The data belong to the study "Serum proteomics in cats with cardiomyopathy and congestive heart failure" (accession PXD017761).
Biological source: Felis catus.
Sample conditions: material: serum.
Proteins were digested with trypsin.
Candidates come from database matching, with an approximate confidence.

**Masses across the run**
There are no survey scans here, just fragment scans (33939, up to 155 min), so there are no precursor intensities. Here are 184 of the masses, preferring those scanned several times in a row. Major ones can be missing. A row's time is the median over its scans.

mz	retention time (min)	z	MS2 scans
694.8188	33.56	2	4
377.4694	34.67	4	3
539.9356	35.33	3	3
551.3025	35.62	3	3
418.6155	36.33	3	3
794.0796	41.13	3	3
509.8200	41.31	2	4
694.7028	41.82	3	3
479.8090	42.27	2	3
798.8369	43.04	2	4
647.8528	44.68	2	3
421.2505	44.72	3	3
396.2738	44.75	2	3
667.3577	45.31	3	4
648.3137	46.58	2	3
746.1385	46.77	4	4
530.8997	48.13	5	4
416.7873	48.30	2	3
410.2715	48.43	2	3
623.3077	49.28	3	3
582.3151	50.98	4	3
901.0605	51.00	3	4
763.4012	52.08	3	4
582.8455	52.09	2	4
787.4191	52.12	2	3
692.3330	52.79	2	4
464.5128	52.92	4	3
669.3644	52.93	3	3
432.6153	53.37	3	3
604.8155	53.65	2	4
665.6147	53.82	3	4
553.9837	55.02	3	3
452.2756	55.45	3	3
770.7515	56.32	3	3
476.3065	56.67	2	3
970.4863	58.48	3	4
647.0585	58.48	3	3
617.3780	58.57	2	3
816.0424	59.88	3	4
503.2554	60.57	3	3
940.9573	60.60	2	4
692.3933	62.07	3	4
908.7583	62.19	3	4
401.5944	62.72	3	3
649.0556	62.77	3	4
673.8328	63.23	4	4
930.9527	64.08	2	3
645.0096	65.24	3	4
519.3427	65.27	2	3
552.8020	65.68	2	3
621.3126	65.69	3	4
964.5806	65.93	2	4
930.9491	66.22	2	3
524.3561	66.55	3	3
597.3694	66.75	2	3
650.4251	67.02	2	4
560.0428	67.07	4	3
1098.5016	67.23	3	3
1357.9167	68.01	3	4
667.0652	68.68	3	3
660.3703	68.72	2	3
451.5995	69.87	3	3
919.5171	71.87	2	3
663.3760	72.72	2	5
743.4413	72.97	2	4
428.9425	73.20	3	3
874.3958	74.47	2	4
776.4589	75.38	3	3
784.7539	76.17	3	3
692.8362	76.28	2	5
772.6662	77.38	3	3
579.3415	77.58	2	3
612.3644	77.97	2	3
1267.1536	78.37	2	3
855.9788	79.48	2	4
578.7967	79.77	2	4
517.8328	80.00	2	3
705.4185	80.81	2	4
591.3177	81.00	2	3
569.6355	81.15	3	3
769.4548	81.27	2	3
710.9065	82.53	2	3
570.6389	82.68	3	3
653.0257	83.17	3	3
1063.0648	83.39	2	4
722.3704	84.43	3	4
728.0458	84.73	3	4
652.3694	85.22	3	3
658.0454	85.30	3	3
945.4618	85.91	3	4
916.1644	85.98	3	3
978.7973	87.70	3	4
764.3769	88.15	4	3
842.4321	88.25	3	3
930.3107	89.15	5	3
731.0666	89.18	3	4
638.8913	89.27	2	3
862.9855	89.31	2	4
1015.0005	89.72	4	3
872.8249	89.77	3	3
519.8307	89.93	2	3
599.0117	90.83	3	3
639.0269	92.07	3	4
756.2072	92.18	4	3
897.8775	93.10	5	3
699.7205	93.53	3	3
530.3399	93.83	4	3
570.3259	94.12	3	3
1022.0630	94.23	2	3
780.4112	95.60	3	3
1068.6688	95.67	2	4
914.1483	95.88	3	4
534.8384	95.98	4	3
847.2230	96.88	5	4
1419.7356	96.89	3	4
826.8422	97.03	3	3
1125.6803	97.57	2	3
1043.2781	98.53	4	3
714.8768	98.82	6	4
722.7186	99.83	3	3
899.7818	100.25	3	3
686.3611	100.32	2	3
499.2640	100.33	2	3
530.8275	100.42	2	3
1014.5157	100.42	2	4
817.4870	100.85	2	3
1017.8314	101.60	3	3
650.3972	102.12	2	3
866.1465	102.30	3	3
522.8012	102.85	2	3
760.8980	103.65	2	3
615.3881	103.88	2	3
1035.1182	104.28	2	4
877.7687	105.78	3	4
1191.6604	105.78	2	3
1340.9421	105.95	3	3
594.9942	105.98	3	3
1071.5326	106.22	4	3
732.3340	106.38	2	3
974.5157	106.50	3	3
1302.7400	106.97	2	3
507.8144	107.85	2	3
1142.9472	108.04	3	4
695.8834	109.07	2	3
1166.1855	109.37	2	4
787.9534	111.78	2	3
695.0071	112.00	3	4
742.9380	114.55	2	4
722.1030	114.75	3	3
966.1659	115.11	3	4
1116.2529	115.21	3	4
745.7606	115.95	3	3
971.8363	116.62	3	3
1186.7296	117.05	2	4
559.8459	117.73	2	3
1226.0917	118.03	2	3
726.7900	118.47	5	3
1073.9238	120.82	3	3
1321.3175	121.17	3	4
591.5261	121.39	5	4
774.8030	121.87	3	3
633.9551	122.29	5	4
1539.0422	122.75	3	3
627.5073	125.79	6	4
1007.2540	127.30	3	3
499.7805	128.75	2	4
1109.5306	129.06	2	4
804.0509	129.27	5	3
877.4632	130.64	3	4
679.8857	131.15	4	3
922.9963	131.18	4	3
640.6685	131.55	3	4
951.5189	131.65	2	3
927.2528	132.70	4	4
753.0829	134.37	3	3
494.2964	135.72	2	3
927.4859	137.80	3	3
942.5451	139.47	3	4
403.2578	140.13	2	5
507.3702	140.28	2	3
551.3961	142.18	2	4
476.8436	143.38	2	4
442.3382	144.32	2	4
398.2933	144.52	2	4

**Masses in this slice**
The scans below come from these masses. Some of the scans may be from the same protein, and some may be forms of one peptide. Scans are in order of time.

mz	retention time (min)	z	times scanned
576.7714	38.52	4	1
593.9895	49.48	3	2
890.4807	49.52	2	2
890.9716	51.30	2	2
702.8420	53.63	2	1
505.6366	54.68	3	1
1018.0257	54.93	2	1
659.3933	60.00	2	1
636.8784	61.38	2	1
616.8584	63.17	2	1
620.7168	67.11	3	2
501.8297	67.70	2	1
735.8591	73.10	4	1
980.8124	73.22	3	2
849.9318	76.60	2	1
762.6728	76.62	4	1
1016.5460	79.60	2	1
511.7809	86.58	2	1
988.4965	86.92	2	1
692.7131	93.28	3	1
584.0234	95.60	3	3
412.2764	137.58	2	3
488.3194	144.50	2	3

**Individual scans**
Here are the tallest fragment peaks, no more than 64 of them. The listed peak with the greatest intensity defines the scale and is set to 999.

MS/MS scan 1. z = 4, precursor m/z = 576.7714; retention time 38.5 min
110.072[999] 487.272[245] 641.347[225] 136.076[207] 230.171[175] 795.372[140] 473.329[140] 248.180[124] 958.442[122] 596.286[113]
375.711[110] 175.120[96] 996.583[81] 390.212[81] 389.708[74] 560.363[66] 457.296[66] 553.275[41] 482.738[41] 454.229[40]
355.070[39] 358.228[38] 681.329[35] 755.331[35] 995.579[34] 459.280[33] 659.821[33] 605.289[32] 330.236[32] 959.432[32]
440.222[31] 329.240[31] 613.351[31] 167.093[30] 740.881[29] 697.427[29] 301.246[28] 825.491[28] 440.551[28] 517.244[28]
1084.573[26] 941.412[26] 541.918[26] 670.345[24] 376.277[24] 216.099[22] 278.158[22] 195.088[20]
First choice: [TMT6plex]-GAEPGHEGSTGHYNQYSQR
Confidence: 99%
From: Fibronectin (FN1, A0ABI7ZSN8)
Assigned peaks:
110.072[999][Imm-H] 487.272[245][b3] 641.347[225][b5] 136.076[207][Imm-Y] 230.171[175][cleaved tag] 795.372[140][y6] 473.329[140][none] 248.180[124][none] 958.442[122][y7] 596.286[113][b11-H2O 2+]
375.711[110][none] 175.120[96][y1] 996.583[81][none] 390.212[81][y3] 389.708[74][b6 2+] 560.363[66][none] 457.296[66][none] 553.275[41][y4] 482.738[41][b8 2+] 454.229[40][b7 2+]
355.070[39][none] 358.228[38][b2] 681.329[35][y5] 755.331[35][y13-NH3 2+] 995.579[34][none] 459.280[33][a3] 659.821[33][none] 605.289[32][b11 2+] 330.236[32][a2] 959.432[32][none]
440.222[31][none] 329.240[31][none] 613.351[31][a5] 167.093[30][internal-GH-CO] 740.881[29][none] 697.427[29][none] 301.246[28][none] 825.491[28][none] 440.551[28][none] 517.244[28][b9-H2O 2+]
1084.573[26][none] 941.412[26][y7-NH3] 541.918[26][b14 3+] 670.345[24][none] 376.277[24][none] 216.099[22][internal-SQ] 278.158[22][none] 195.088[20][internal-GH]

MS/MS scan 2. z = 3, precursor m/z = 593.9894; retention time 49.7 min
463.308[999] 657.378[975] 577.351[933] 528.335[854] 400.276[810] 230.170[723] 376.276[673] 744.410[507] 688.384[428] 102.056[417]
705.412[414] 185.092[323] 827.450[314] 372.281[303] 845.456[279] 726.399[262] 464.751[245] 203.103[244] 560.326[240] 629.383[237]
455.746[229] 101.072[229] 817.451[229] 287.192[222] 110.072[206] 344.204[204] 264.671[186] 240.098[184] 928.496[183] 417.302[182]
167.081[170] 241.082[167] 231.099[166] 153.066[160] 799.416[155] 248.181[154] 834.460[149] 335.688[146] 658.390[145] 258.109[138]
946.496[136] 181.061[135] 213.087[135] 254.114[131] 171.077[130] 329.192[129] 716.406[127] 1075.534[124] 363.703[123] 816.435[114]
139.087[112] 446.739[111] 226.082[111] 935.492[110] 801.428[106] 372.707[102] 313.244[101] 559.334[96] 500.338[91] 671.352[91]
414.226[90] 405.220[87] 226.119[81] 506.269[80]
First choice: [TMT6plex]-GIQESTTEQNSK[TMT6plex]
Confidence: 99%
From: Ig kappa chain (A0A291NGZ9)
Assigned peaks:
463.308[999][y2] 657.378[975][b4] 577.351[933][y3] 528.335[854][b3] 400.276[810][b2] 230.170[723][cleaved tag] 376.276[673][y1] 744.410[507][b5] 688.384[428][y4-NH3] 102.056[417][Imm-E]
705.412[414][y4] 185.092[323][internal-TT-H2O] 827.450[314][b6-H2O] 372.281[303][a2] 845.456[279][b6] 726.399[262][b5-H2O] 464.751[245][none] 203.103[244][internal-TT] 560.326[240][y3-NH3] 629.383[237][a4]
455.746[229][none] 101.072[229][Imm-Q] 817.451[229][none] 287.192[222][b1] 110.072[206][none] 344.204[204][y4-H2O 2+] 264.671[186][none] 240.098[184][internal-QE-H2O] 928.496[183][b7-H2O] 417.302[182][none]
167.081[170][none] 241.082[167][none] 231.099[166][internal-TE] 153.066[160][none] 799.416[155][none] 248.181[154][none] 834.460[149][y5] 335.688[146][none] 658.390[145][none] 258.109[138][internal-QE]
946.496[136][none] 181.061[135][none] 213.087[135][internal-TE-H2O] 254.114[131][none] 171.077[130][none] 329.192[129][none] 716.406[127][none] 1075.534[124][none] 363.703[123][none] 816.435[114][y5-H2O]
139.087[112][none] 446.739[111][none] 226.082[111][none] 935.492[110][none] 801.428[106][none] 372.707[102][none] 313.244[101][none] 559.334[96][none] 500.338[91][a3] 671.352[91][none]
414.226[90][none] 405.220[87][none] 226.119[81][none] 506.269[80][none]

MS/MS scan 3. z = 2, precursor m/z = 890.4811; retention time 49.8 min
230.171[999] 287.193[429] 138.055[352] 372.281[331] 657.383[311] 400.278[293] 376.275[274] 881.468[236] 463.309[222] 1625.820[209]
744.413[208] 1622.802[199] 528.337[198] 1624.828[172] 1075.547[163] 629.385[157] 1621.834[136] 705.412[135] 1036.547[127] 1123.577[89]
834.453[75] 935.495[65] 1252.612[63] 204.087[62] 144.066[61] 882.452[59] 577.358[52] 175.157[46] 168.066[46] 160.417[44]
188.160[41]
The same neutral mass as scan 2, in a different charge state and at about the same time. Recurring here: scan 2's b3, b4, b5, y1, y2, y3, y4 and y5.
First choice: [TMT6plex]-GIQESTTEQNSK[TMT6plex]
Confidence: 99%
From: Ig kappa chain (A0A291NGZ9)
Assigned peaks:
230.171[999][cleaved tag] 287.193[429][b1] 138.055[352][none] 372.281[331][a2] 657.383[311][b4] 400.278[293][b2] 376.275[274][y1] 881.468[236][p-H2O 2+] 463.309[222][y2] 1625.820[209][none]
744.413[208][b5] 1622.802[199][none] 528.337[198][b3] 1624.828[172][none] 1075.547[163][b8] 629.385[157][a4] 1621.834[136][none] 705.412[135][y4] 1036.547[127][y7] 1123.577[89][y8]
834.453[75][y5] 935.495[65][y6] 1252.612[63][y9] 204.087[62][none] 144.066[61][none] 882.452[59][none] 577.358[52][y3] 175.157[46][none] 168.066[46][none] 160.417[44][none]
188.160[41][none]

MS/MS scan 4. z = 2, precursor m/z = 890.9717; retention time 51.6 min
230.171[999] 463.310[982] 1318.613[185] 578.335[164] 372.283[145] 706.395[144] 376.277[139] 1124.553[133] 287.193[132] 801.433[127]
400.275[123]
Compared with scan 3, this peptide measures about 0.98 Da heavier. Recurring here: that scan's b1, b2, y1 and y2. Shifted by that mass: that scan's y3 to 578.335, y4 to 706.395, y8 to 1124.553.
First choice: [TMT6plex]-GIQESTTEQN[Deamidated]SK[TMT6plex]
Confidence: 99%
From: Ig kappa chain (A0A291NGZ9)
Assigned peaks:
230.171[999][cleaved tag] 463.310[982][y2] 1318.613[185][b10] 578.335[164][y3] 372.283[145][a2] 706.395[144][y4] 376.277[139][y1] 1124.553[133][y8] 287.193[132][b1] 801.433[127][none]
400.275[123][b2]

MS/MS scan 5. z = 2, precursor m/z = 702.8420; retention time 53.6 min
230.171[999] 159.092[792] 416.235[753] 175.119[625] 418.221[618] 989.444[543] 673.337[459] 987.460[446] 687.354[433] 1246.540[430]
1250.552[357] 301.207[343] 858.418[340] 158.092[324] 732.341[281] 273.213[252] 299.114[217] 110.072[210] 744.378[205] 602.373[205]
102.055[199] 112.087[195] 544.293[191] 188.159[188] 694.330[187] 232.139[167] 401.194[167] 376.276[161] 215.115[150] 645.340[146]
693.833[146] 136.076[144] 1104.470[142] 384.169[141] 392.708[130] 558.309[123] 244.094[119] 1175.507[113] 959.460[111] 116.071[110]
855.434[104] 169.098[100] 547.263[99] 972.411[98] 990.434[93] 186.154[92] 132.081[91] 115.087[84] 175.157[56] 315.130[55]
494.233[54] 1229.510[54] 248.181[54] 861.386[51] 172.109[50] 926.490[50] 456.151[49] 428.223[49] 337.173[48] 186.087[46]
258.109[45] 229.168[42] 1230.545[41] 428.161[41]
First choice: [TMT6plex]-ADQEANEWGR
Confidence: 99%
From: Serum amyloid A protein (SAA, Q1T773)
Assigned peaks:
230.171[999][cleaved tag] 159.092[792][Imm-W] 416.235[753][b2] 175.119[625][y1] 418.221[618][y3] 989.444[543][y8] 673.337[459][b4] 987.460[446][b7] 687.354[433][none] 1246.540[430][none]
1250.552[357][none] 301.207[343][b1] 858.418[340][b6] 158.092[324][y1-NH3] 732.341[281][y6] 273.213[252][a1] 299.114[217][none] 110.072[210][none] 744.378[205][b5] 602.373[205][none]
102.055[199][Imm-E] 112.087[195][Imm-R-NH3] 544.293[191][b3] 188.159[188][none] 694.330[187][p-NH3 2+] 232.139[167][y2] 401.194[167][y3-NH3] 376.276[161][none] 215.115[150][y2-NH3] 645.340[146][a4]
693.833[146][p-H2O 2+] 136.076[144][none] 1104.470[142][y9] 384.169[141][none] 392.708[130][none] 558.309[123][none] 244.094[119][internal-DQ] 1175.507[113][none] 959.460[111][a7] 116.071[110][none]
855.434[104][none] 169.098[100][none] 547.263[99][y4] 972.411[98][y8-NH3] 990.434[93][none] 186.154[92][none] 132.081[91][none] 115.087[84][none] 175.157[56][none] 315.130[55][internal-EAN]
494.233[54][none] 1229.510[54][none] 248.181[54][none] 861.386[51][y7] 172.109[50][none] 926.490[50][none] 456.151[49][none] 428.223[49][none] 337.173[48][none] 186.087[46][internal-AN]
258.109[45][internal-QE] 229.168[42][none] 1230.545[41][none] 428.161[41][none]

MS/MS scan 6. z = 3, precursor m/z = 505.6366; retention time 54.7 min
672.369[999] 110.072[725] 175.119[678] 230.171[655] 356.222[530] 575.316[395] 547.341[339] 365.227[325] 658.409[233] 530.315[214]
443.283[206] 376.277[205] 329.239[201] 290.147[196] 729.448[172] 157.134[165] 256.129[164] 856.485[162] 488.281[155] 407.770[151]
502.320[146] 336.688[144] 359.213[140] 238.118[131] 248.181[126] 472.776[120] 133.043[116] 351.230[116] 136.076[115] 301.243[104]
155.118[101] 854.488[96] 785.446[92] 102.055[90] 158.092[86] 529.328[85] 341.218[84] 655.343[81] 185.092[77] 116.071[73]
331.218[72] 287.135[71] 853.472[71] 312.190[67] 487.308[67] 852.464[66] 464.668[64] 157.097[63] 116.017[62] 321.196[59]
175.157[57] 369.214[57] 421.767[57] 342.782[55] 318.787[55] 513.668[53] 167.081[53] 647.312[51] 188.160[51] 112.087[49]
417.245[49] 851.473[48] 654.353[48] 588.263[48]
First choice: [TMT6plex]-VVQ[Deamidated]DLAARTRR
Confidence: 95%
From: Laminin subunit beta 2 (LAMB2, A0ABI8ASV9)
Assigned peaks:
672.369[999][b4] 110.072[725][none] 175.119[678][y1] 230.171[655][none] 356.222[530][none] 575.316[395][none] 547.341[339][none] 365.227[325][none] 658.409[233][none] 530.315[214][none]
443.283[206][none] 376.277[205][none] 329.239[201][b1] 290.147[196][none] 729.448[172][none] 157.134[165][none] 256.129[164][none] 856.485[162][b6] 488.281[155][none] 407.770[151][none]
502.320[146][none] 336.688[144][none] 359.213[140][none] 238.118[131][none] 248.181[126][none] 472.776[120][none] 133.043[116][none] 351.230[116][none] 136.076[115][none] 301.243[104][a1]
155.118[101][none] 854.488[96][none] 785.446[92][b5] 102.055[90][none] 158.092[86][y1-NH3] 529.328[85][none] 341.218[84][none] 655.343[81][b4-NH3] 185.092[77][none] 116.071[73][none]
331.218[72][y2] 287.135[71][none] 853.472[71][none] 312.190[67][none] 487.308[67][none] 852.464[66][none] 464.668[64][none] 157.097[63][none] 116.017[62][none] 321.196[59][y5-H2O 2+]
175.157[57][none] 369.214[57][none] 421.767[57][none] 342.782[55][none] 318.787[55][none] 513.668[53][none] 167.081[53][none] 647.312[51][none] 188.160[51][none] 112.087[49][Imm-R-NH3]
417.245[49][none] 851.473[48][none] 654.353[48][b4-H2O] 588.263[48][none]

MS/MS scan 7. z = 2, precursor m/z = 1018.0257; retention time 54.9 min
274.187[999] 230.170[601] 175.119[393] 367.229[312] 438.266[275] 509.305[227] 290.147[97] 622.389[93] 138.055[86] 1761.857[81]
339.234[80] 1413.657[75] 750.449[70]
First choice: [TMT6plex]-HAALQTTSAGSGSFTDVR
Confidence: 90%
From: Fibronectin (FN1, A0ABI7ZSN8)
Assigned peaks:
274.187[999][y2] 230.170[601][cleaved tag] 175.119[393][y1] 367.229[312][b1] 438.266[275][b2] 509.305[227][b3] 290.147[97][none] 622.389[93][b4] 138.055[86][none] 1761.857[81][b16]
339.234[80][a1] 1413.657[75][y14] 750.449[70][b5]

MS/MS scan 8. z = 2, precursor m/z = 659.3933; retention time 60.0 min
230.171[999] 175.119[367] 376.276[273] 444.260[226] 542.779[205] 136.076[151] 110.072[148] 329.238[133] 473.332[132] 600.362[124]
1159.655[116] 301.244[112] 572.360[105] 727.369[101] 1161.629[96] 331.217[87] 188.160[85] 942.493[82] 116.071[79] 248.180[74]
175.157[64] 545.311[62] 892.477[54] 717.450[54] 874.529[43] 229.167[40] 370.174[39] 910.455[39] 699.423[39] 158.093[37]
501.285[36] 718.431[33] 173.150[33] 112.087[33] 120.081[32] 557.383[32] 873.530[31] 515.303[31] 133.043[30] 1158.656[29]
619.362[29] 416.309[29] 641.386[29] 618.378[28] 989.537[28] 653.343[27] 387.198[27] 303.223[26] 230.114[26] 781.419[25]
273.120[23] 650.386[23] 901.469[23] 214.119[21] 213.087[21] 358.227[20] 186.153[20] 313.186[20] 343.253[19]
First choice: [TMT6plex]-VDGVVQN[Deamidated]K[TMT6plex]
Confidence: 85%
Other possibilities: [TMT6plex]-VDGVVQ[Deamidated]NK[TMT6plex], 10%
Positional isomers that this scan does not fully resolve.
From: Ig kappa chain (A0A291NGZ9)
Assigned peaks for the first candidate:
230.171[999][cleaved tag] 175.119[367][none] 376.276[273][y1] 444.260[226][b2] 542.779[205][none] 136.076[151][none] 110.072[148][none] 329.238[133][b1] 473.332[132][none] 600.362[124][b4]
1159.655[116][none] 301.244[112][a1] 572.360[105][a4] 727.369[101][none] 1161.629[96][none] 331.217[87][none] 188.160[85][none] 942.493[82][b7] 116.071[79][none] 248.180[74][none]
175.157[64][none] 545.311[62][none] 892.477[54][none] 717.450[54][none] 874.529[43][y6] 229.167[40][none] 370.174[39][none] 910.455[39][none] 699.423[39][b5] 158.093[37][none]
501.285[36][b3] 718.431[33][y4] 173.150[33][none] 112.087[33][none] 120.081[32][none] 557.383[32][none] 873.530[31][none] 515.303[31][none] 133.043[30][none] 1158.656[29][none]
619.362[29][y3] 416.309[29][none] 641.386[29][none] 618.378[28][none] 989.537[28][y7] 653.343[27][none] 387.198[27][none] 303.223[26][none] 230.114[26][none] 781.419[25][none]
273.120[23][none] 650.386[23][p-H2O 2+] 901.469[23][none] 214.119[21][none] 213.087[21][none] 358.227[20][none] 186.153[20][none] 313.186[20][none] 343.253[19][none]

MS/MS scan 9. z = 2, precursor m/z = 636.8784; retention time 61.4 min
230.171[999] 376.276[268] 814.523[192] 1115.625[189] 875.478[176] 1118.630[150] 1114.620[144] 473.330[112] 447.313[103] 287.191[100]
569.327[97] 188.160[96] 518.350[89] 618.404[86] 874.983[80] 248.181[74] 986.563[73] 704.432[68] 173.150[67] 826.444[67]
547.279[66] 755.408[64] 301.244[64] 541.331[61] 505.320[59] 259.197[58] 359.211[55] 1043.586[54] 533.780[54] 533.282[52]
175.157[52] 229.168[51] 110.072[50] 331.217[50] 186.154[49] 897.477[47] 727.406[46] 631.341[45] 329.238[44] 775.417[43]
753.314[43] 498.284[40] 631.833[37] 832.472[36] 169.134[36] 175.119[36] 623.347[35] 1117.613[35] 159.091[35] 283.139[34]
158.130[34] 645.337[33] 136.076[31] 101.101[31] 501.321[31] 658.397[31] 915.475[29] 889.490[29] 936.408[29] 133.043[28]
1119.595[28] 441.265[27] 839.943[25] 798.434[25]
First choice: [TMT6plex]-GPGGAWAAK[TMT6plex]
Confidence: 99%
From: Serum amyloid A protein (SAA, Q1T773)
Assigned peaks:
230.171[999][cleaved tag] 376.276[268][y1] 814.523[192][none] 1115.625[189][none] 875.478[176][none] 1118.630[150][none] 1114.620[144][none] 473.330[112][none] 447.313[103][y2] 287.191[100][b1]
569.327[97][b5] 188.160[96][none] 518.350[89][y3] 618.404[86][none] 874.983[80][none] 248.181[74][none] 986.563[73][y8] 704.432[68][y4] 173.150[67][none] 826.444[67][b7]
547.279[66][none] 755.408[64][b6] 301.244[64][none] 541.331[61][a5] 505.320[59][none] 259.197[58][a1] 359.211[55][none] 1043.586[54][none] 533.780[54][none] 533.282[52][none]
175.157[52][none] 229.168[51][none] 110.072[50][none] 331.217[50][none] 186.154[49][none] 897.477[47][b8] 727.406[46][a6] 631.341[45][none] 329.238[44][none] 775.417[43][none]
753.314[43][none] 498.284[40][b4] 631.833[37][none] 832.472[36][none] 169.134[36][none] 175.119[36][none] 623.347[35][none] 1117.613[35][none] 159.091[35][Imm-W] 283.139[34][internal-PGGA]
158.130[34][none] 645.337[33][none] 136.076[31][none] 101.101[31][none] 501.321[31][y3-NH3] 658.397[31][none] 915.475[29][none] 889.490[29][none] 936.408[29][none] 133.043[28][none]
1119.595[28][none] 441.265[27][b3] 839.943[25][none] 798.434[25][none]

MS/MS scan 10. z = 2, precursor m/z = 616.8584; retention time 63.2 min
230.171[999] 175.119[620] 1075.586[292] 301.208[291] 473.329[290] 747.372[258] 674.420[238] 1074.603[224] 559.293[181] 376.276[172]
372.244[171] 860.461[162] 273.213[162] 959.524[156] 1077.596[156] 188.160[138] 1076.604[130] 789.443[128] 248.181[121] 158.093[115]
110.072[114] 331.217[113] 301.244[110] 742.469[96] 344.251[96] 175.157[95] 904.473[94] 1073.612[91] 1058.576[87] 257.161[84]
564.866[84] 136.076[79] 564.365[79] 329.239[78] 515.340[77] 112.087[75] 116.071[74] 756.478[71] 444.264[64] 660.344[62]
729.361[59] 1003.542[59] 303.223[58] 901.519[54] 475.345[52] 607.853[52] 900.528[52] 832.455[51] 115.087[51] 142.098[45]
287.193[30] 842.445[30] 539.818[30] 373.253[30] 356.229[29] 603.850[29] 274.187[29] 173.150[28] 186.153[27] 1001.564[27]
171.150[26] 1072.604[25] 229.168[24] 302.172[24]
First choice: [TMT6plex]-VDDTSIVVR
Confidence: 99%
From: Fibronectin (FN1, A0ABI7ZSN8)
Assigned peaks:
230.171[999][cleaved tag] 175.119[620][y1] 1075.586[292][none] 301.208[291][none] 473.329[290][none] 747.372[258][b5] 674.420[238][y6] 1074.603[224][none] 559.293[181][b3] 376.276[172][none]
372.244[171][none] 860.461[162][b6] 273.213[162][none] 959.524[156][b7] 1077.596[156][none] 188.160[138][none] 1076.604[130][none] 789.443[128][y7] 248.181[121][none] 158.093[115][y1-NH3]
110.072[114][none] 331.217[113][none] 301.244[110][a1] 742.469[96][none] 344.251[96][none] 175.157[95][none] 904.473[94][y8] 1073.612[91][none] 1058.576[87][none] 257.161[84][y2-NH3]
564.866[84][none] 136.076[79][none] 564.365[79][none] 329.239[78][b1] 515.340[77][none] 112.087[75][Imm-R-NH3] 116.071[74][none] 756.478[71][none] 444.264[64][b2] 660.344[62][b4]
729.361[59][b5-H2O] 1003.542[59][none] 303.223[58][none] 901.519[54][none] 475.345[52][none] 607.853[52][p-H2O 2+] 900.528[52][none] 832.455[51][none] 115.087[51][none] 142.098[45][none]
287.193[30][y5 2+] 842.445[30][b6-H2O] 539.818[30][none] 373.253[30][y3] 356.229[29][y3-NH3] 603.850[29][none] 274.187[29][y2] 173.150[28][none] 186.153[27][none] 1001.564[27][none]
171.150[26][none] 1072.604[25][none] 229.168[24][none] 302.172[24][internal-TSI]

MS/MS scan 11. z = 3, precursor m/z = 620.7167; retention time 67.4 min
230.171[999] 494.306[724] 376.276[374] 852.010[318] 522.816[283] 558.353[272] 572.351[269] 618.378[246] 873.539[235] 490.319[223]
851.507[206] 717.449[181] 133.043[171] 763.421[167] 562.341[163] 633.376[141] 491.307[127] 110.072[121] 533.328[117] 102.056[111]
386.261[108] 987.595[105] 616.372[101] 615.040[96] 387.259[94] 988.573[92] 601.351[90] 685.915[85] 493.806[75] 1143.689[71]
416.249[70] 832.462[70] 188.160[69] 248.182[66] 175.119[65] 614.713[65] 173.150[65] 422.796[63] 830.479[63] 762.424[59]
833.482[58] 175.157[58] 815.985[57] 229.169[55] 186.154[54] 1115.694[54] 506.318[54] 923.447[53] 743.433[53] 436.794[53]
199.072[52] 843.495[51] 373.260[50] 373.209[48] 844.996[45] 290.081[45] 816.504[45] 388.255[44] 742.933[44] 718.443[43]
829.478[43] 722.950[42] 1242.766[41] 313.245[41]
First choice: [TMT6plex]-WK[TMT6plex]VDGVVQNK[TMT6plex]
Confidence: 99%
From: Ig kappa chain (A0A291NGZ9)
Assigned peaks:
230.171[999][cleaved tag] 494.306[724][b4 2+] 376.276[374][y1] 852.010[318][none] 522.816[283][b5 2+] 558.353[272][none] 572.351[269][b6 2+] 618.378[246][y3] 873.539[235][y6] 490.319[223][y2]
851.507[206][none] 717.449[181][y4] 133.043[171][none] 763.421[167][none] 562.341[163][none] 633.376[141][none] 491.307[127][none] 110.072[121][none] 533.328[117][none] 102.056[111][none]
386.261[108][none] 987.595[105][b4] 616.372[101][none] 615.040[96][p-NH3 3+] 387.259[94][b2 2+] 988.573[92][y7] 601.351[90][y3-NH3] 685.915[85][b8 2+] 493.806[75][none] 1143.689[71][b6]
416.249[70][b1] 832.462[70][none] 188.160[69][none] 248.182[66][none] 175.119[65][none] 614.713[65][p-H2O 3+] 173.150[65][none] 422.796[63][none] 830.479[63][none] 762.424[59][none]
833.482[58][none] 175.157[58][none] 815.985[57][none] 229.169[55][none] 186.154[54][none] 1115.694[54][a6] 506.318[54][none] 923.447[53][none] 743.433[53][b9 2+ 13C] 436.794[53][b3 2+]
199.072[52][none] 843.495[51][none] 373.260[50][none] 373.209[48][none] 844.996[45][none] 290.081[45][none] 816.504[45][none] 388.255[44][a1] 742.933[44][b9 2+] 718.443[43][none]
829.478[43][none] 722.950[42][y9 2+] 1242.766[41][b7] 313.245[41][none]

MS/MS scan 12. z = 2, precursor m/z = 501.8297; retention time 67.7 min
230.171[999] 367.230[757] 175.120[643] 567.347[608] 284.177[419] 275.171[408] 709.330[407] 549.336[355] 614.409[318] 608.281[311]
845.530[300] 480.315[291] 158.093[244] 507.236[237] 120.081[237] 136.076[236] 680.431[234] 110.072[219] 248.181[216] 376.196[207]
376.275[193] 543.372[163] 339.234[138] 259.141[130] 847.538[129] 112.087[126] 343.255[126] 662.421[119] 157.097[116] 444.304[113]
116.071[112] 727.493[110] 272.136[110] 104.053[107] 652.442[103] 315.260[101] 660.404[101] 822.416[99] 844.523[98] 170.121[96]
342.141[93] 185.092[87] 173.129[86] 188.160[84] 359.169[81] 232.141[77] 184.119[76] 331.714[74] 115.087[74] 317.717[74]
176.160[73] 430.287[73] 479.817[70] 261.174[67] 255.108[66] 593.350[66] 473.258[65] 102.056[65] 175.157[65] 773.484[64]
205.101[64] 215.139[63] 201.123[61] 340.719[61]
First choice: [TMT6plex]-LTVALTR
Confidence: 85%
From: Fibronectin (FN1, A0ABI7ZSN8)
Assigned peaks:
230.171[999][cleaved tag] 367.230[757][none] 175.120[643][y1] 567.347[608][none] 284.177[419][none] 275.171[408][none] 709.330[407][none] 549.336[355][none] 614.409[318][b4] 608.281[311][none]
845.530[300][none] 480.315[291][none] 158.093[244][y1-NH3] 507.236[237][none] 120.081[237][none] 136.076[236][none] 680.431[234][none] 110.072[219][none] 248.181[216][none] 376.196[207][none]
376.275[193][none] 543.372[163][b3] 339.234[138][none] 259.141[130][y2-NH3] 847.538[129][none] 112.087[126][Imm-R-NH3] 343.255[126][b1] 662.421[119][none] 157.097[116][none] 444.304[113][b2]
116.071[112][none] 727.493[110][b5] 272.136[110][none] 104.053[107][none] 652.442[103][none] 315.260[101][a1] 660.404[101][y6] 822.416[99][none] 844.523[98][none] 170.121[96][none]
342.141[93][none] 185.092[87][none] 173.129[86][none] 188.160[84][none] 359.169[81][none] 232.141[77][none] 184.119[76][none] 331.714[74][none] 115.087[74][none] 317.717[74][none]
176.160[73][none] 430.287[73][none] 479.817[70][none] 261.174[67][none] 255.108[66][none] 593.350[66][none] 473.258[65][none] 102.056[65][none] 175.157[65][none] 773.484[64][none]
205.101[64][none] 215.139[63][none] 201.123[61][none] 340.719[61][none]
Probable co-eluting peptide: [TMT6plex]-HLSLLTTMSNR, 3+, precursor 501.29. Ions: y3 376.196, b2 480.315, y4 507.236, b3 567.347, y5 608.281, b4 680.431, y6 709.330, y7 822.416

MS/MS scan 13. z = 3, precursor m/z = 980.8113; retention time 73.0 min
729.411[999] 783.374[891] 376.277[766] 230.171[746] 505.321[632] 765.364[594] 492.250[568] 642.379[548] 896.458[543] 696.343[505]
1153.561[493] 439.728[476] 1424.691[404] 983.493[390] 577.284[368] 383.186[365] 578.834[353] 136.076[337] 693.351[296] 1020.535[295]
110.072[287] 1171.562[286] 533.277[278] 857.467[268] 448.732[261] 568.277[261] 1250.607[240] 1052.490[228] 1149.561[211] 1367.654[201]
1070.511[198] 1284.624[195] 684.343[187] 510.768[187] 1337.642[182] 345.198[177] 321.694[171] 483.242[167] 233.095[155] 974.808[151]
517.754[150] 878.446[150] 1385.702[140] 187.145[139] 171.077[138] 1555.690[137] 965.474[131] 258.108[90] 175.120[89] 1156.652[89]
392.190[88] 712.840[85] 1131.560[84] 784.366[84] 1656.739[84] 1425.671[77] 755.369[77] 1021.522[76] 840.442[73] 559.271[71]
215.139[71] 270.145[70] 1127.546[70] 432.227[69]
First choice: [TMT6plex]-DSTYSLSSTLTMSSTEYQSHEK[TMT6plex]
Confidence: 99%
From: Ig kappa chain (A0A291NGZ9)
Assigned peaks:
729.411[999][y4] 783.374[891][b5] 376.277[766][y1] 230.171[746][cleaved tag] 505.321[632][y2] 765.364[594][b5-H2O] 492.250[568][none] 642.379[548][y3] 896.458[543][b6] 696.343[505][b4]
1153.561[493][b9-H2O] 439.728[476][none] 1424.691[404][y10] 983.493[390][b7] 577.284[368][none] 383.186[365][none] 578.834[353][none] 136.076[337][Imm-Y] 693.351[296][none] 1020.535[295][y6]
110.072[287][Imm-H] 1171.562[286][b9] 533.277[278][b3] 857.467[268][y5] 448.732[261][none] 568.277[261][none] 1250.607[240][y8] 1052.490[228][none] 1149.561[211][y7] 1367.654[201][none]
1070.511[198][b8] 1284.624[195][none] 684.343[187][none] 510.768[187][y6 2+] 1337.642[182][y9] 345.198[177][b1] 321.694[171][y3 2+] 483.242[167][none] 233.095[155][internal-TM] 974.808[151][p-H2O 3+]
517.754[150][none] 878.446[150][b6-H2O] 1385.702[140][b11] 187.145[139][internal-TL-CO] 171.077[138][none] 1555.690[137][none] 965.474[131][b7-H2O] 258.108[90][none] 175.120[89][none] 1156.652[89][none]
392.190[88][none] 712.840[85][y10 2+] 1131.560[84][y7-H2O] 784.366[84][none] 1656.739[84][none] 1425.671[77][none] 755.369[77][none] 1021.522[76][none] 840.442[73][y5-NH3] 559.271[71][none]
215.139[71][internal-TL] 270.145[70][none] 1127.546[70][none] 432.227[69][b2]

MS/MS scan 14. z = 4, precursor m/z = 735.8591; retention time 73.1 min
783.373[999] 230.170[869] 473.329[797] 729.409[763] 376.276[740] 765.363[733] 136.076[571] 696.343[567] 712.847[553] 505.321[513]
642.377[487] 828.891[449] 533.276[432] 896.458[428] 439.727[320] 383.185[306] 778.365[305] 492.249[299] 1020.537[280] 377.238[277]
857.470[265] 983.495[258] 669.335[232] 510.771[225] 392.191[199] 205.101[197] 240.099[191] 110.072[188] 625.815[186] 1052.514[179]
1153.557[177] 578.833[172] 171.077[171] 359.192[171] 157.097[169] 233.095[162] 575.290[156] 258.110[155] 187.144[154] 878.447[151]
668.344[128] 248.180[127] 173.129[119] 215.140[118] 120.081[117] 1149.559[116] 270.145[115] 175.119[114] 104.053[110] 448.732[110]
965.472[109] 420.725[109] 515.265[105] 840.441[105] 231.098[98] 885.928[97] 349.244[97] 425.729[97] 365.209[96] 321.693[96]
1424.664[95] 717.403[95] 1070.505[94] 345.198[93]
Same neutral mass as scan 13, in a different charge state and at about the same time. Shared peaks include that scan's y2, y3, y3 2+, y4, y5, y6, y6 2+ and y10 2+.
First choice: [TMT6plex]-DSTYSLSSTLTMSSTEYQSHEK[TMT6plex]
Confidence: 99%
From: Ig kappa chain (A0A291NGZ9)
Assigned peaks:
783.373[999][b5] 230.170[869][cleaved tag] 473.329[797][none] 729.409[763][y4] 376.276[740][y1] 765.363[733][b5-H2O] 136.076[571][Imm-Y] 696.343[567][b4] 712.847[553][y10 2+] 505.321[513][y2]
642.377[487][y3] 828.891[449][y12 2+] 533.276[432][b3] 896.458[428][b6] 439.727[320][none] 383.185[306][none] 778.365[305][y11 2+] 492.249[299][none] 1020.537[280][y6] 377.238[277][none]
857.470[265][y5] 983.495[258][b7] 669.335[232][y9 2+] 510.771[225][y6 2+] 392.191[199][none] 205.101[197][internal-TM-CO] 240.099[191][none] 110.072[188][Imm-H] 625.815[186][y8 2+] 1052.514[179][b8-H2O]
1153.557[177][b9-H2O] 578.833[172][none] 171.077[171][none] 359.192[171][none] 157.097[169][none] 233.095[162][internal-TM] 575.290[156][y7 2+] 258.110[155][none] 187.144[154][internal-TL-CO] 878.447[151][b6-H2O]
668.344[128][a4] 248.180[127][none] 173.129[119][none] 215.140[118][internal-TL] 120.081[117][none] 1149.559[116][none] 270.145[115][none] 175.119[114][none] 104.053[110][Imm-M] 448.732[110][none]
965.472[109][b7-H2O] 420.725[109][y5-NH3 2+] 515.265[105][b3-H2O] 840.441[105][y5-NH3] 231.098[98][internal-TE] 885.928[97][none] 349.244[97][none] 425.729[97][none] 365.209[96][y4 2+] 321.693[96][y3 2+]
1424.664[95][none] 717.403[95][none] 1070.505[94][none] 345.198[93][b1]

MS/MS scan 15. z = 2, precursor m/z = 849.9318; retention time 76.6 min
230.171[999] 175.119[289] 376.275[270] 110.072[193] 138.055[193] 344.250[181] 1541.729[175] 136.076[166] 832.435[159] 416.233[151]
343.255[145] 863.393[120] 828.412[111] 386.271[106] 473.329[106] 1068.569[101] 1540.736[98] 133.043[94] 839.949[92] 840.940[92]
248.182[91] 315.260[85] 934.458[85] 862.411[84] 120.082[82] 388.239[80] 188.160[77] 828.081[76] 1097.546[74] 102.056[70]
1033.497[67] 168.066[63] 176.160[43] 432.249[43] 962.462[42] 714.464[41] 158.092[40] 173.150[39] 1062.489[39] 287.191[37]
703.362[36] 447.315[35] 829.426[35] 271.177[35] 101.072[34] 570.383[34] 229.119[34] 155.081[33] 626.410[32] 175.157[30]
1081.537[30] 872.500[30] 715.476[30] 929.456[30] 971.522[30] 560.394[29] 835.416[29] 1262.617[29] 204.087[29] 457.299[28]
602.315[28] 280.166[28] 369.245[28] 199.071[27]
First choice: [TMT6plex]-GEWTC[Carbamidomethyl]VAYSQLR
Confidence: 99%
From: Fibronectin (FN1, A0ABI7ZSN8)
Assigned peaks:
230.171[999][cleaved tag] 175.119[289][y1] 376.275[270][none] 110.072[193][none] 138.055[193][none] 344.250[181][none] 1541.729[175][none] 136.076[166][Imm-Y] 832.435[159][none] 416.233[151][b2]
343.255[145][none] 863.393[120][b5] 828.412[111][none] 386.271[106][none] 473.329[106][none] 1068.569[101][none] 1540.736[98][none] 133.043[94][Imm-C(cam)] 839.949[92][none] 840.940[92][none]
248.182[91][none] 315.260[85][none] 934.458[85][none] 862.411[84][none] 120.082[82][none] 388.239[80][a2] 188.160[77][none] 828.081[76][none] 1097.546[74][y9] 102.056[70][Imm-E]
1033.497[67][b7] 168.066[63][none] 176.160[43][none] 432.249[43][none] 962.462[42][b6] 714.464[41][none] 158.092[40][y1-NH3] 173.150[39][none] 1062.489[39][none] 287.191[37][b1]
703.362[36][b4] 447.315[35][none] 829.426[35][none] 271.177[35][y2-NH3] 101.072[34][Imm-Q] 570.383[34][none] 229.119[34][none] 155.081[33][none] 626.410[32][none] 175.157[30][none]
1081.537[30][none] 872.500[30][none] 715.476[30][none] 929.456[30][none] 971.522[30][none] 560.394[29][none] 835.416[29][none] 1262.617[29][none] 204.087[29][none] 457.299[28][none]
602.315[28][b3] 280.166[28][none] 369.245[28][none] 199.071[27][none]

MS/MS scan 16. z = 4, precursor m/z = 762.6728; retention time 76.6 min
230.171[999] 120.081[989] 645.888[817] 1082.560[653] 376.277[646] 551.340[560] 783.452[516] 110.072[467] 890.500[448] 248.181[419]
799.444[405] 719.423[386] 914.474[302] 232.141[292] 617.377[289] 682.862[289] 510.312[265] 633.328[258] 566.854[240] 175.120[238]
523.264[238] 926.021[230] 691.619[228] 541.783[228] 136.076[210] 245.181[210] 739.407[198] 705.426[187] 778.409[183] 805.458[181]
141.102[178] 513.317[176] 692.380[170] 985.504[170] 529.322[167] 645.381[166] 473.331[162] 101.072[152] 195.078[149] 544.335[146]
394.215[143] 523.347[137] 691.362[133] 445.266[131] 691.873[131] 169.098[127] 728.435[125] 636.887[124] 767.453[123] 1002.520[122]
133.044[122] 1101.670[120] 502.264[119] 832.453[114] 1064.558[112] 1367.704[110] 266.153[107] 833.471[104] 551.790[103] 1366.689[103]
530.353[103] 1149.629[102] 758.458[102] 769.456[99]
First choice: [TMT6plex]-TK[TMT6plex]TETITGFQVDAIPAN[Deamidated]GQTPIQR selected as M+2
Confidence: 90%
From: Fibronectin (FN1, A0ABI7ZSN8)
Assigned peaks:
230.171[999][cleaved tag] 120.081[989][Imm-F] 645.888[817][b8 2+] 1082.560[653][y10] 376.277[646][none] 551.340[560][none] 783.452[516][b10 2+] 110.072[467][none] 890.500[448][b12 2+] 248.181[419][none]
799.444[405][y7] 719.423[386][b9 2+] 914.474[302][y8] 232.141[292][none] 617.377[289][b7 2+] 682.862[289][none] 510.312[265][b5 2+] 633.328[258][none] 566.854[240][b6 2+] 175.120[238][y1]
523.264[238][none] 926.021[230][b13 2+] 691.619[228][none] 541.783[228][y10 2+] 136.076[210][none] 245.181[210][none] 739.407[198][none] 705.426[187][none] 778.409[183][none] 805.458[181][none]
141.102[178][internal-PA-CO] 513.317[176][y4] 692.380[170][none] 985.504[170][y9] 529.322[167][none] 645.381[166][none] 473.331[162][none] 101.072[152][Imm-Q] 195.078[149][none] 544.335[146][none]
394.215[143][none] 523.347[137][none] 691.362[133][y13 2+] 445.266[131][none] 691.873[131][none] 169.098[127][internal-PA] 728.435[125][none] 636.887[124][b8-H2O 2+] 767.453[123][none] 1002.520[122][none]
133.044[122][none] 1101.670[120][none] 502.264[119][none] 832.453[114][none] 1064.558[112][y20 2+] 1367.704[110][none] 266.153[107][none] 833.471[104][none] 551.790[103][none] 1366.689[103][none]
530.353[103][none] 1149.629[102][none] 758.458[102][none] 769.456[99][none]

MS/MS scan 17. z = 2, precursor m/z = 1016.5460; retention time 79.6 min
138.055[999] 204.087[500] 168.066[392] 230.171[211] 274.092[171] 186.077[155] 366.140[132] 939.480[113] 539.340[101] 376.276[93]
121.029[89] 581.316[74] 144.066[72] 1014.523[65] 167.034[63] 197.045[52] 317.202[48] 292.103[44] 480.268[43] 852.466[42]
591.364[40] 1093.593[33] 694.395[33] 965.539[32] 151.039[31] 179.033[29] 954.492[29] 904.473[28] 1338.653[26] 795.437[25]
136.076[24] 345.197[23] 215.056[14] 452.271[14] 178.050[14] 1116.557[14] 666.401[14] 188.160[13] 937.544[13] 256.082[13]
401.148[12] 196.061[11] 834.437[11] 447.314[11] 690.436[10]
First choice: [TMT6plex]-SYTITGLQPGMDYK[TMT6plex]
Confidence: 99%
From: Fibronectin (FN1, A0ABI7ZSN8)
Assigned peaks:
138.055[999][none] 204.087[500][none] 168.066[392][none] 230.171[211][cleaved tag] 274.092[171][none] 186.077[155][none] 366.140[132][none] 939.480[113][y6] 539.340[101][y2] 376.276[93][y1]
121.029[89][none] 581.316[74][b3] 144.066[72][none] 1014.523[65][none] 167.034[63][none] 197.045[52][none] 317.202[48][b1] 292.103[44][none] 480.268[43][b2] 852.466[42][b6]
591.364[40][none] 1093.593[33][b8] 694.395[33][b4] 965.539[32][b7] 151.039[31][none] 179.033[29][none] 954.492[29][none] 904.473[28][none] 1338.653[26][none] 795.437[25][b5]
136.076[24][Imm-Y] 345.197[23][none] 215.056[14][none] 452.271[14][a2] 178.050[14][none] 1116.557[14][none] 666.401[14][a4] 188.160[13][none] 937.544[13][none] 256.082[13][none]
401.148[12][none] 196.061[11][none] 834.437[11][none] 447.314[11][none] 690.436[10][none]

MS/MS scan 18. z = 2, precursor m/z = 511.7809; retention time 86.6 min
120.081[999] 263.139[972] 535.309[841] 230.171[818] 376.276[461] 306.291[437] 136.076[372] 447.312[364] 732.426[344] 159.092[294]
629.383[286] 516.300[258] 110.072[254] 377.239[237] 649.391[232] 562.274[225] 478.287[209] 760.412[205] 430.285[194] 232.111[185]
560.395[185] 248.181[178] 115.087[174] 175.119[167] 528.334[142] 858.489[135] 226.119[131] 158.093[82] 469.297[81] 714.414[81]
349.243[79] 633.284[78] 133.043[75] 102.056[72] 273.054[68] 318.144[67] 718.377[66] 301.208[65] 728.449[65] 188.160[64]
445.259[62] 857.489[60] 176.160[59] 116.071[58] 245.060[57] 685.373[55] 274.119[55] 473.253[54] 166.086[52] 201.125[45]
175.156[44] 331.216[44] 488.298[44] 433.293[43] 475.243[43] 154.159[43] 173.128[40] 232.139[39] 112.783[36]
First choice: [TMT6plex]-FTGPQPF
Confidence: 95%
From: Thrombospondin 1 (THBS1, A0ABI7YQD1)
Assigned peaks:
120.081[999][Imm-F] 263.139[972][y2] 535.309[841][b3] 230.171[818][cleaved tag] 376.276[461][none] 306.291[437][none] 136.076[372][none] 447.312[364][none] 732.426[344][a5] 159.092[294][none]
629.383[286][none] 516.300[258][none] 110.072[254][none] 377.239[237][b1] 649.391[232][none] 562.274[225][none] 478.287[209][b2] 760.412[205][b5] 430.285[194][none] 232.111[185][none]
560.395[185][none] 248.181[178][none] 115.087[174][none] 175.119[167][none] 528.334[142][none] 858.489[135][none] 226.119[131][none] 158.093[82][none] 469.297[81][none] 714.414[81][none]
349.243[79][a1] 633.284[78][none] 133.043[75][none] 102.056[72][none] 273.054[68][none] 318.144[67][none] 718.377[66][none] 301.208[65][none] 728.449[65][none] 188.160[64][none]
445.259[62][none] 857.489[60][none] 176.160[59][none] 116.071[58][none] 245.060[57][none] 685.373[55][none] 274.119[55][none] 473.253[54][none] 166.086[52][y1] 201.125[45][none]
175.156[44][none] 331.216[44][none] 488.298[44][none] 433.293[43][none] 475.243[43][none] 154.159[43][none] 173.128[40][none] 232.139[39][none] 112.783[36][none]

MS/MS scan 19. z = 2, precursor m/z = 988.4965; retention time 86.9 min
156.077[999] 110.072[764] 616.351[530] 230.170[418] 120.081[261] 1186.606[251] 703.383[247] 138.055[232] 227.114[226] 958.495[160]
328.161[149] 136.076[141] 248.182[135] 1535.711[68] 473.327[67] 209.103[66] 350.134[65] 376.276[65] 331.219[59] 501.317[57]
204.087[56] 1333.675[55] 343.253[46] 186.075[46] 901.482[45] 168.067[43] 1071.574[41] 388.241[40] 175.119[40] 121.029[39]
First choice: [TMT6plex]-TGLDSPTGIDFSDITAH
Confidence: 99%
From: Fibronectin (FN1, A0ABI7ZSN8)
Assigned peaks:
156.077[999][y1] 110.072[764][Imm-H] 616.351[530][b4] 230.170[418][cleaved tag] 120.081[261][Imm-F] 1186.606[251][b10] 703.383[247][b5] 138.055[232][none] 227.114[226][y2] 958.495[160][b8]
328.161[149][y3] 136.076[141][none] 248.182[135][none] 1535.711[68][none] 473.327[67][a3] 209.103[66][y2-H2O] 350.134[65][internal-DFS] 376.276[65][none] 331.219[59][b1] 501.317[57][b3]
204.087[56][none] 1333.675[55][b11] 343.253[46][none] 186.075[46][none] 901.482[45][b7] 168.067[43][none] 1071.574[41][b9] 388.241[40][b2] 175.119[40][none] 121.029[39][none]

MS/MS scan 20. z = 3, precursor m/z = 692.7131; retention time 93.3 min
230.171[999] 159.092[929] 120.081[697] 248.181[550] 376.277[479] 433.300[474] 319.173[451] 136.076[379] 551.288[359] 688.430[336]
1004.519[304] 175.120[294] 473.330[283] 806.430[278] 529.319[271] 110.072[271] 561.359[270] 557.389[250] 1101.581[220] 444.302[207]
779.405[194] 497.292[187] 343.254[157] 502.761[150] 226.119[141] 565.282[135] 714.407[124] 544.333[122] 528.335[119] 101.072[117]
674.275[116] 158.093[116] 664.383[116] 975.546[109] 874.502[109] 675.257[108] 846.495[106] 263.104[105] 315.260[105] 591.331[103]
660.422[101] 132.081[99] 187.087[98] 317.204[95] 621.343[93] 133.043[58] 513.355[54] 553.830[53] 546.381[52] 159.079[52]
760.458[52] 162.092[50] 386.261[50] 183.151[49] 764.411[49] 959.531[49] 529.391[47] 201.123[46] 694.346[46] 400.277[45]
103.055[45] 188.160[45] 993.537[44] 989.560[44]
First choice: [TMT6plex]-ITIMWTPPQSPVTGYR
Confidence: 99%
From: Fibronectin (FN1, A0ABI7ZSN8)
Assigned peaks:
230.171[999][cleaved tag] 159.092[929][Imm-W] 120.081[697][none] 248.181[550][none] 376.277[479][none] 433.300[474][none] 319.173[451][none] 136.076[379][Imm-Y] 551.288[359][y10 2+] 688.430[336][b4]
1004.519[304][y9] 175.120[294][y1] 473.330[283][none] 806.430[278][none] 529.319[271][none] 110.072[271][none] 561.359[270][none] 557.389[250][b3] 1101.581[220][y10] 444.302[207][b2]
779.405[194][y7] 497.292[187][none] 343.254[157][b1] 502.761[150][y9 2+] 226.119[141][none] 565.282[135][none] 714.407[124][none] 544.333[122][none] 528.335[119][none] 101.072[117][Imm-Q]
674.275[116][none] 158.093[116][y1-NH3] 664.383[116][none] 975.546[109][b6] 874.502[109][b5] 675.257[108][none] 846.495[106][none] 263.104[105][none] 315.260[105][a1] 591.331[103][none]
660.422[101][none] 132.081[99][none] 187.087[98][none] 317.204[95][none] 621.343[93][none] 133.043[58][none] 513.355[54][none] 553.830[53][none] 546.381[52][none] 159.079[52][none]
760.458[52][none] 162.092[50][none] 386.261[50][none] 183.151[49][none] 764.411[49][none] 959.531[49][none] 529.391[47][a3] 201.123[46][none] 694.346[46][none] 400.277[45][none]
103.055[45][none] 188.160[45][none] 993.537[44][none] 989.560[44][none]

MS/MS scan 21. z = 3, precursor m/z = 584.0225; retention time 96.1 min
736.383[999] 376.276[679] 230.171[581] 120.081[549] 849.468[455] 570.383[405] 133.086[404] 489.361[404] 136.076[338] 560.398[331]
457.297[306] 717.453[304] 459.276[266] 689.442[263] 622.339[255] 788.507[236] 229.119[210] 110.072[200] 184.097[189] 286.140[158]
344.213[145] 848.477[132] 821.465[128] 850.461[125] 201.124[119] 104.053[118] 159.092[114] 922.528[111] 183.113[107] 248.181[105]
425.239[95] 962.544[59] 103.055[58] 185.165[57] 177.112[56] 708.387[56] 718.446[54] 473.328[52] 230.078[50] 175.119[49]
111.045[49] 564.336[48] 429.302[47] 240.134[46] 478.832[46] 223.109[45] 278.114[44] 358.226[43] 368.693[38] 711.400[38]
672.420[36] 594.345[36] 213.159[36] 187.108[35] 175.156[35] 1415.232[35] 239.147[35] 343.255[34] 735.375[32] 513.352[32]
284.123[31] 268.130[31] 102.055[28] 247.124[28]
First choice: [TMT6plex]-GATYNIIVEALK[TMT6plex]
Confidence: 99%
From: Fibronectin (FN1, A0ABI7ZSN8)
Assigned peaks:
736.383[999][b5] 376.276[679][y1] 230.171[581][cleaved tag] 120.081[549][none] 849.468[455][b6] 570.383[405][none] 133.086[404][none] 489.361[404][y2] 136.076[338][Imm-Y] 560.398[331][y3]
457.297[306][none] 717.453[304][none] 459.276[266][b3] 689.442[263][y4] 622.339[255][b4] 788.507[236][y5] 229.119[210][internal-VE] 110.072[200][none] 184.097[189][none] 286.140[158][none]
344.213[145][none] 848.477[132][none] 821.465[128][none] 850.461[125][none] 201.124[119][internal-VE-CO] 104.053[118][none] 159.092[114][none] 922.528[111][none] 183.113[107][none] 248.181[105][none]
425.239[95][none] 962.544[59][b7] 103.055[58][none] 185.165[57][internal-IV-CO] 177.112[56][none] 708.387[56][a5] 718.446[54][none] 473.328[52][none] 230.078[50][none] 175.119[49][none]
111.045[49][none] 564.336[48][none] 429.302[47][none] 240.134[46][none] 478.832[46][none] 223.109[45][none] 278.114[44][internal-YN] 358.226[43][b2] 368.693[38][none] 711.400[38][none]
672.420[36][y4-NH3] 594.345[36][a4] 213.159[36][internal-IV] 187.108[35][none] 175.156[35][none] 1415.232[35][none] 239.147[35][none] 343.255[34][none] 735.375[32][none] 513.352[32][none]
284.123[31][none] 268.130[31][none] 102.055[28][Imm-E] 247.124[28][none]

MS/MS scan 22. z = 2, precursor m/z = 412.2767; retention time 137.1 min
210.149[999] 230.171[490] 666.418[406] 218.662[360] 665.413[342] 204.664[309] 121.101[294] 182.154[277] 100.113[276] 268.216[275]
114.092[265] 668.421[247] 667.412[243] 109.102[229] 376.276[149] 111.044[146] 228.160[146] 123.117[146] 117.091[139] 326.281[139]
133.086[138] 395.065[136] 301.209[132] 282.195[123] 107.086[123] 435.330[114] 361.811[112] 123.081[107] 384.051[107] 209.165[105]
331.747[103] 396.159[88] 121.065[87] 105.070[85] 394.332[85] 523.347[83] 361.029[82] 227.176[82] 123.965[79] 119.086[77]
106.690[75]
First choice: not identified

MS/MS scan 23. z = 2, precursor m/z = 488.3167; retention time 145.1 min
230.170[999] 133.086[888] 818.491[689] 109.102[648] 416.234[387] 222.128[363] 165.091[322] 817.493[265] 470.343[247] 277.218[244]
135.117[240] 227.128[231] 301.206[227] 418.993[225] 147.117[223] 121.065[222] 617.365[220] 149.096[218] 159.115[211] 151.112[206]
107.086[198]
First choice: unknown

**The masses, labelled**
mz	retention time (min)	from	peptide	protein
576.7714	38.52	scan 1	[TMT6plex]-GAEPGHEGSTGHYNQYSQR	FN1
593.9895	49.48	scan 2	[TMT6plex]-GIQESTTEQNSK[TMT6plex]	Ig kappa chain (A0A291NGZ9)
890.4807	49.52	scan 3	[TMT6plex]-GIQESTTEQNSK[TMT6plex]	Ig kappa chain (A0A291NGZ9)
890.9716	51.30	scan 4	[TMT6plex]-GIQESTTEQN[Deamidated]SK[TMT6plex]	Ig kappa chain (A0A291NGZ9)
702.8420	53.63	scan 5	[TMT6plex]-ADQEANEWGR	SAA
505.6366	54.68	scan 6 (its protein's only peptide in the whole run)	[TMT6plex]-VVQ[Deamidated]DLAARTRR	LAMB2 (rests on one peptide)
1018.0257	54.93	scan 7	[TMT6plex]-HAALQTTSAGSGSFTDVR	FN1
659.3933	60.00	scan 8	[TMT6plex]-VDGVVQN[Deamidated]K[TMT6plex] (site uncertain)	Ig kappa chain (A0A291NGZ9)
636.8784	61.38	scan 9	[TMT6plex]-GPGGAWAAK[TMT6plex]	SAA
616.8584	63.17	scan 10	[TMT6plex]-VDDTSIVVR	FN1
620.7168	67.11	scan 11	[TMT6plex]-WK[TMT6plex]VDGVVQNK[TMT6plex]	Ig kappa chain (A0A291NGZ9)
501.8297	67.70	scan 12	[TMT6plex]-LTVALTR	FN1
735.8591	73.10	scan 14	[TMT6plex]-DSTYSLSSTLTMSSTEYQSHEK[TMT6plex]	Ig kappa chain (A0A291NGZ9)
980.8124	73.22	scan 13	[TMT6plex]-DSTYSLSSTLTMSSTEYQSHEK[TMT6plex]	Ig kappa chain (A0A291NGZ9)
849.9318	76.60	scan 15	[TMT6plex]-GEWTC[Carbamidomethyl]VAYSQLR	FN1
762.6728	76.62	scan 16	[TMT6plex]-TK[TMT6plex]TETITGFQVDAIPAN[Deamidated]GQTPIQR selected as M+2	FN1
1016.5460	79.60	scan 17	[TMT6plex]-SYTITGLQPGMDYK[TMT6plex]	FN1
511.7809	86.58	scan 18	[TMT6plex]-FTGPQPF	THBS1
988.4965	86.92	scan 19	[TMT6plex]-TGLDSPTGIDFSDITAH	FN1
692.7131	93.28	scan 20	[TMT6plex]-ITIMWTPPQSPVTGYR	FN1
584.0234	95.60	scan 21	[TMT6plex]-GATYNIIVEALK[TMT6plex]	FN1
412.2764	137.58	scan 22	unassigned	-
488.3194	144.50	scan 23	unassigned	-

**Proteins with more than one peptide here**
- Scans 1, 7, 10, 12, 15, 16, 17, 19, 20 and 21: 10 peptides of Fibronectin (FN1, A0ABI7ZSN8). These scans cover residues 273-290, 504-515, 822-830, 923-938, 1029-1035, 1356-1372, 1836-1859, 1867-1880, 2164-2175 and 2336-2354 of its 2384 residues.
- Scans 2, 3, 4, 8, 11, 13 and 14: 4 peptides of Ig kappa chain (A0A291NGZ9). These scans cover residues 173-216 of its 242 residues.
- Scans 5 and 9: 2 peptides of Serum amyloid A protein (SAA, Q1T773). These scans cover residues 65-73 and 103-112 of its 129 residues.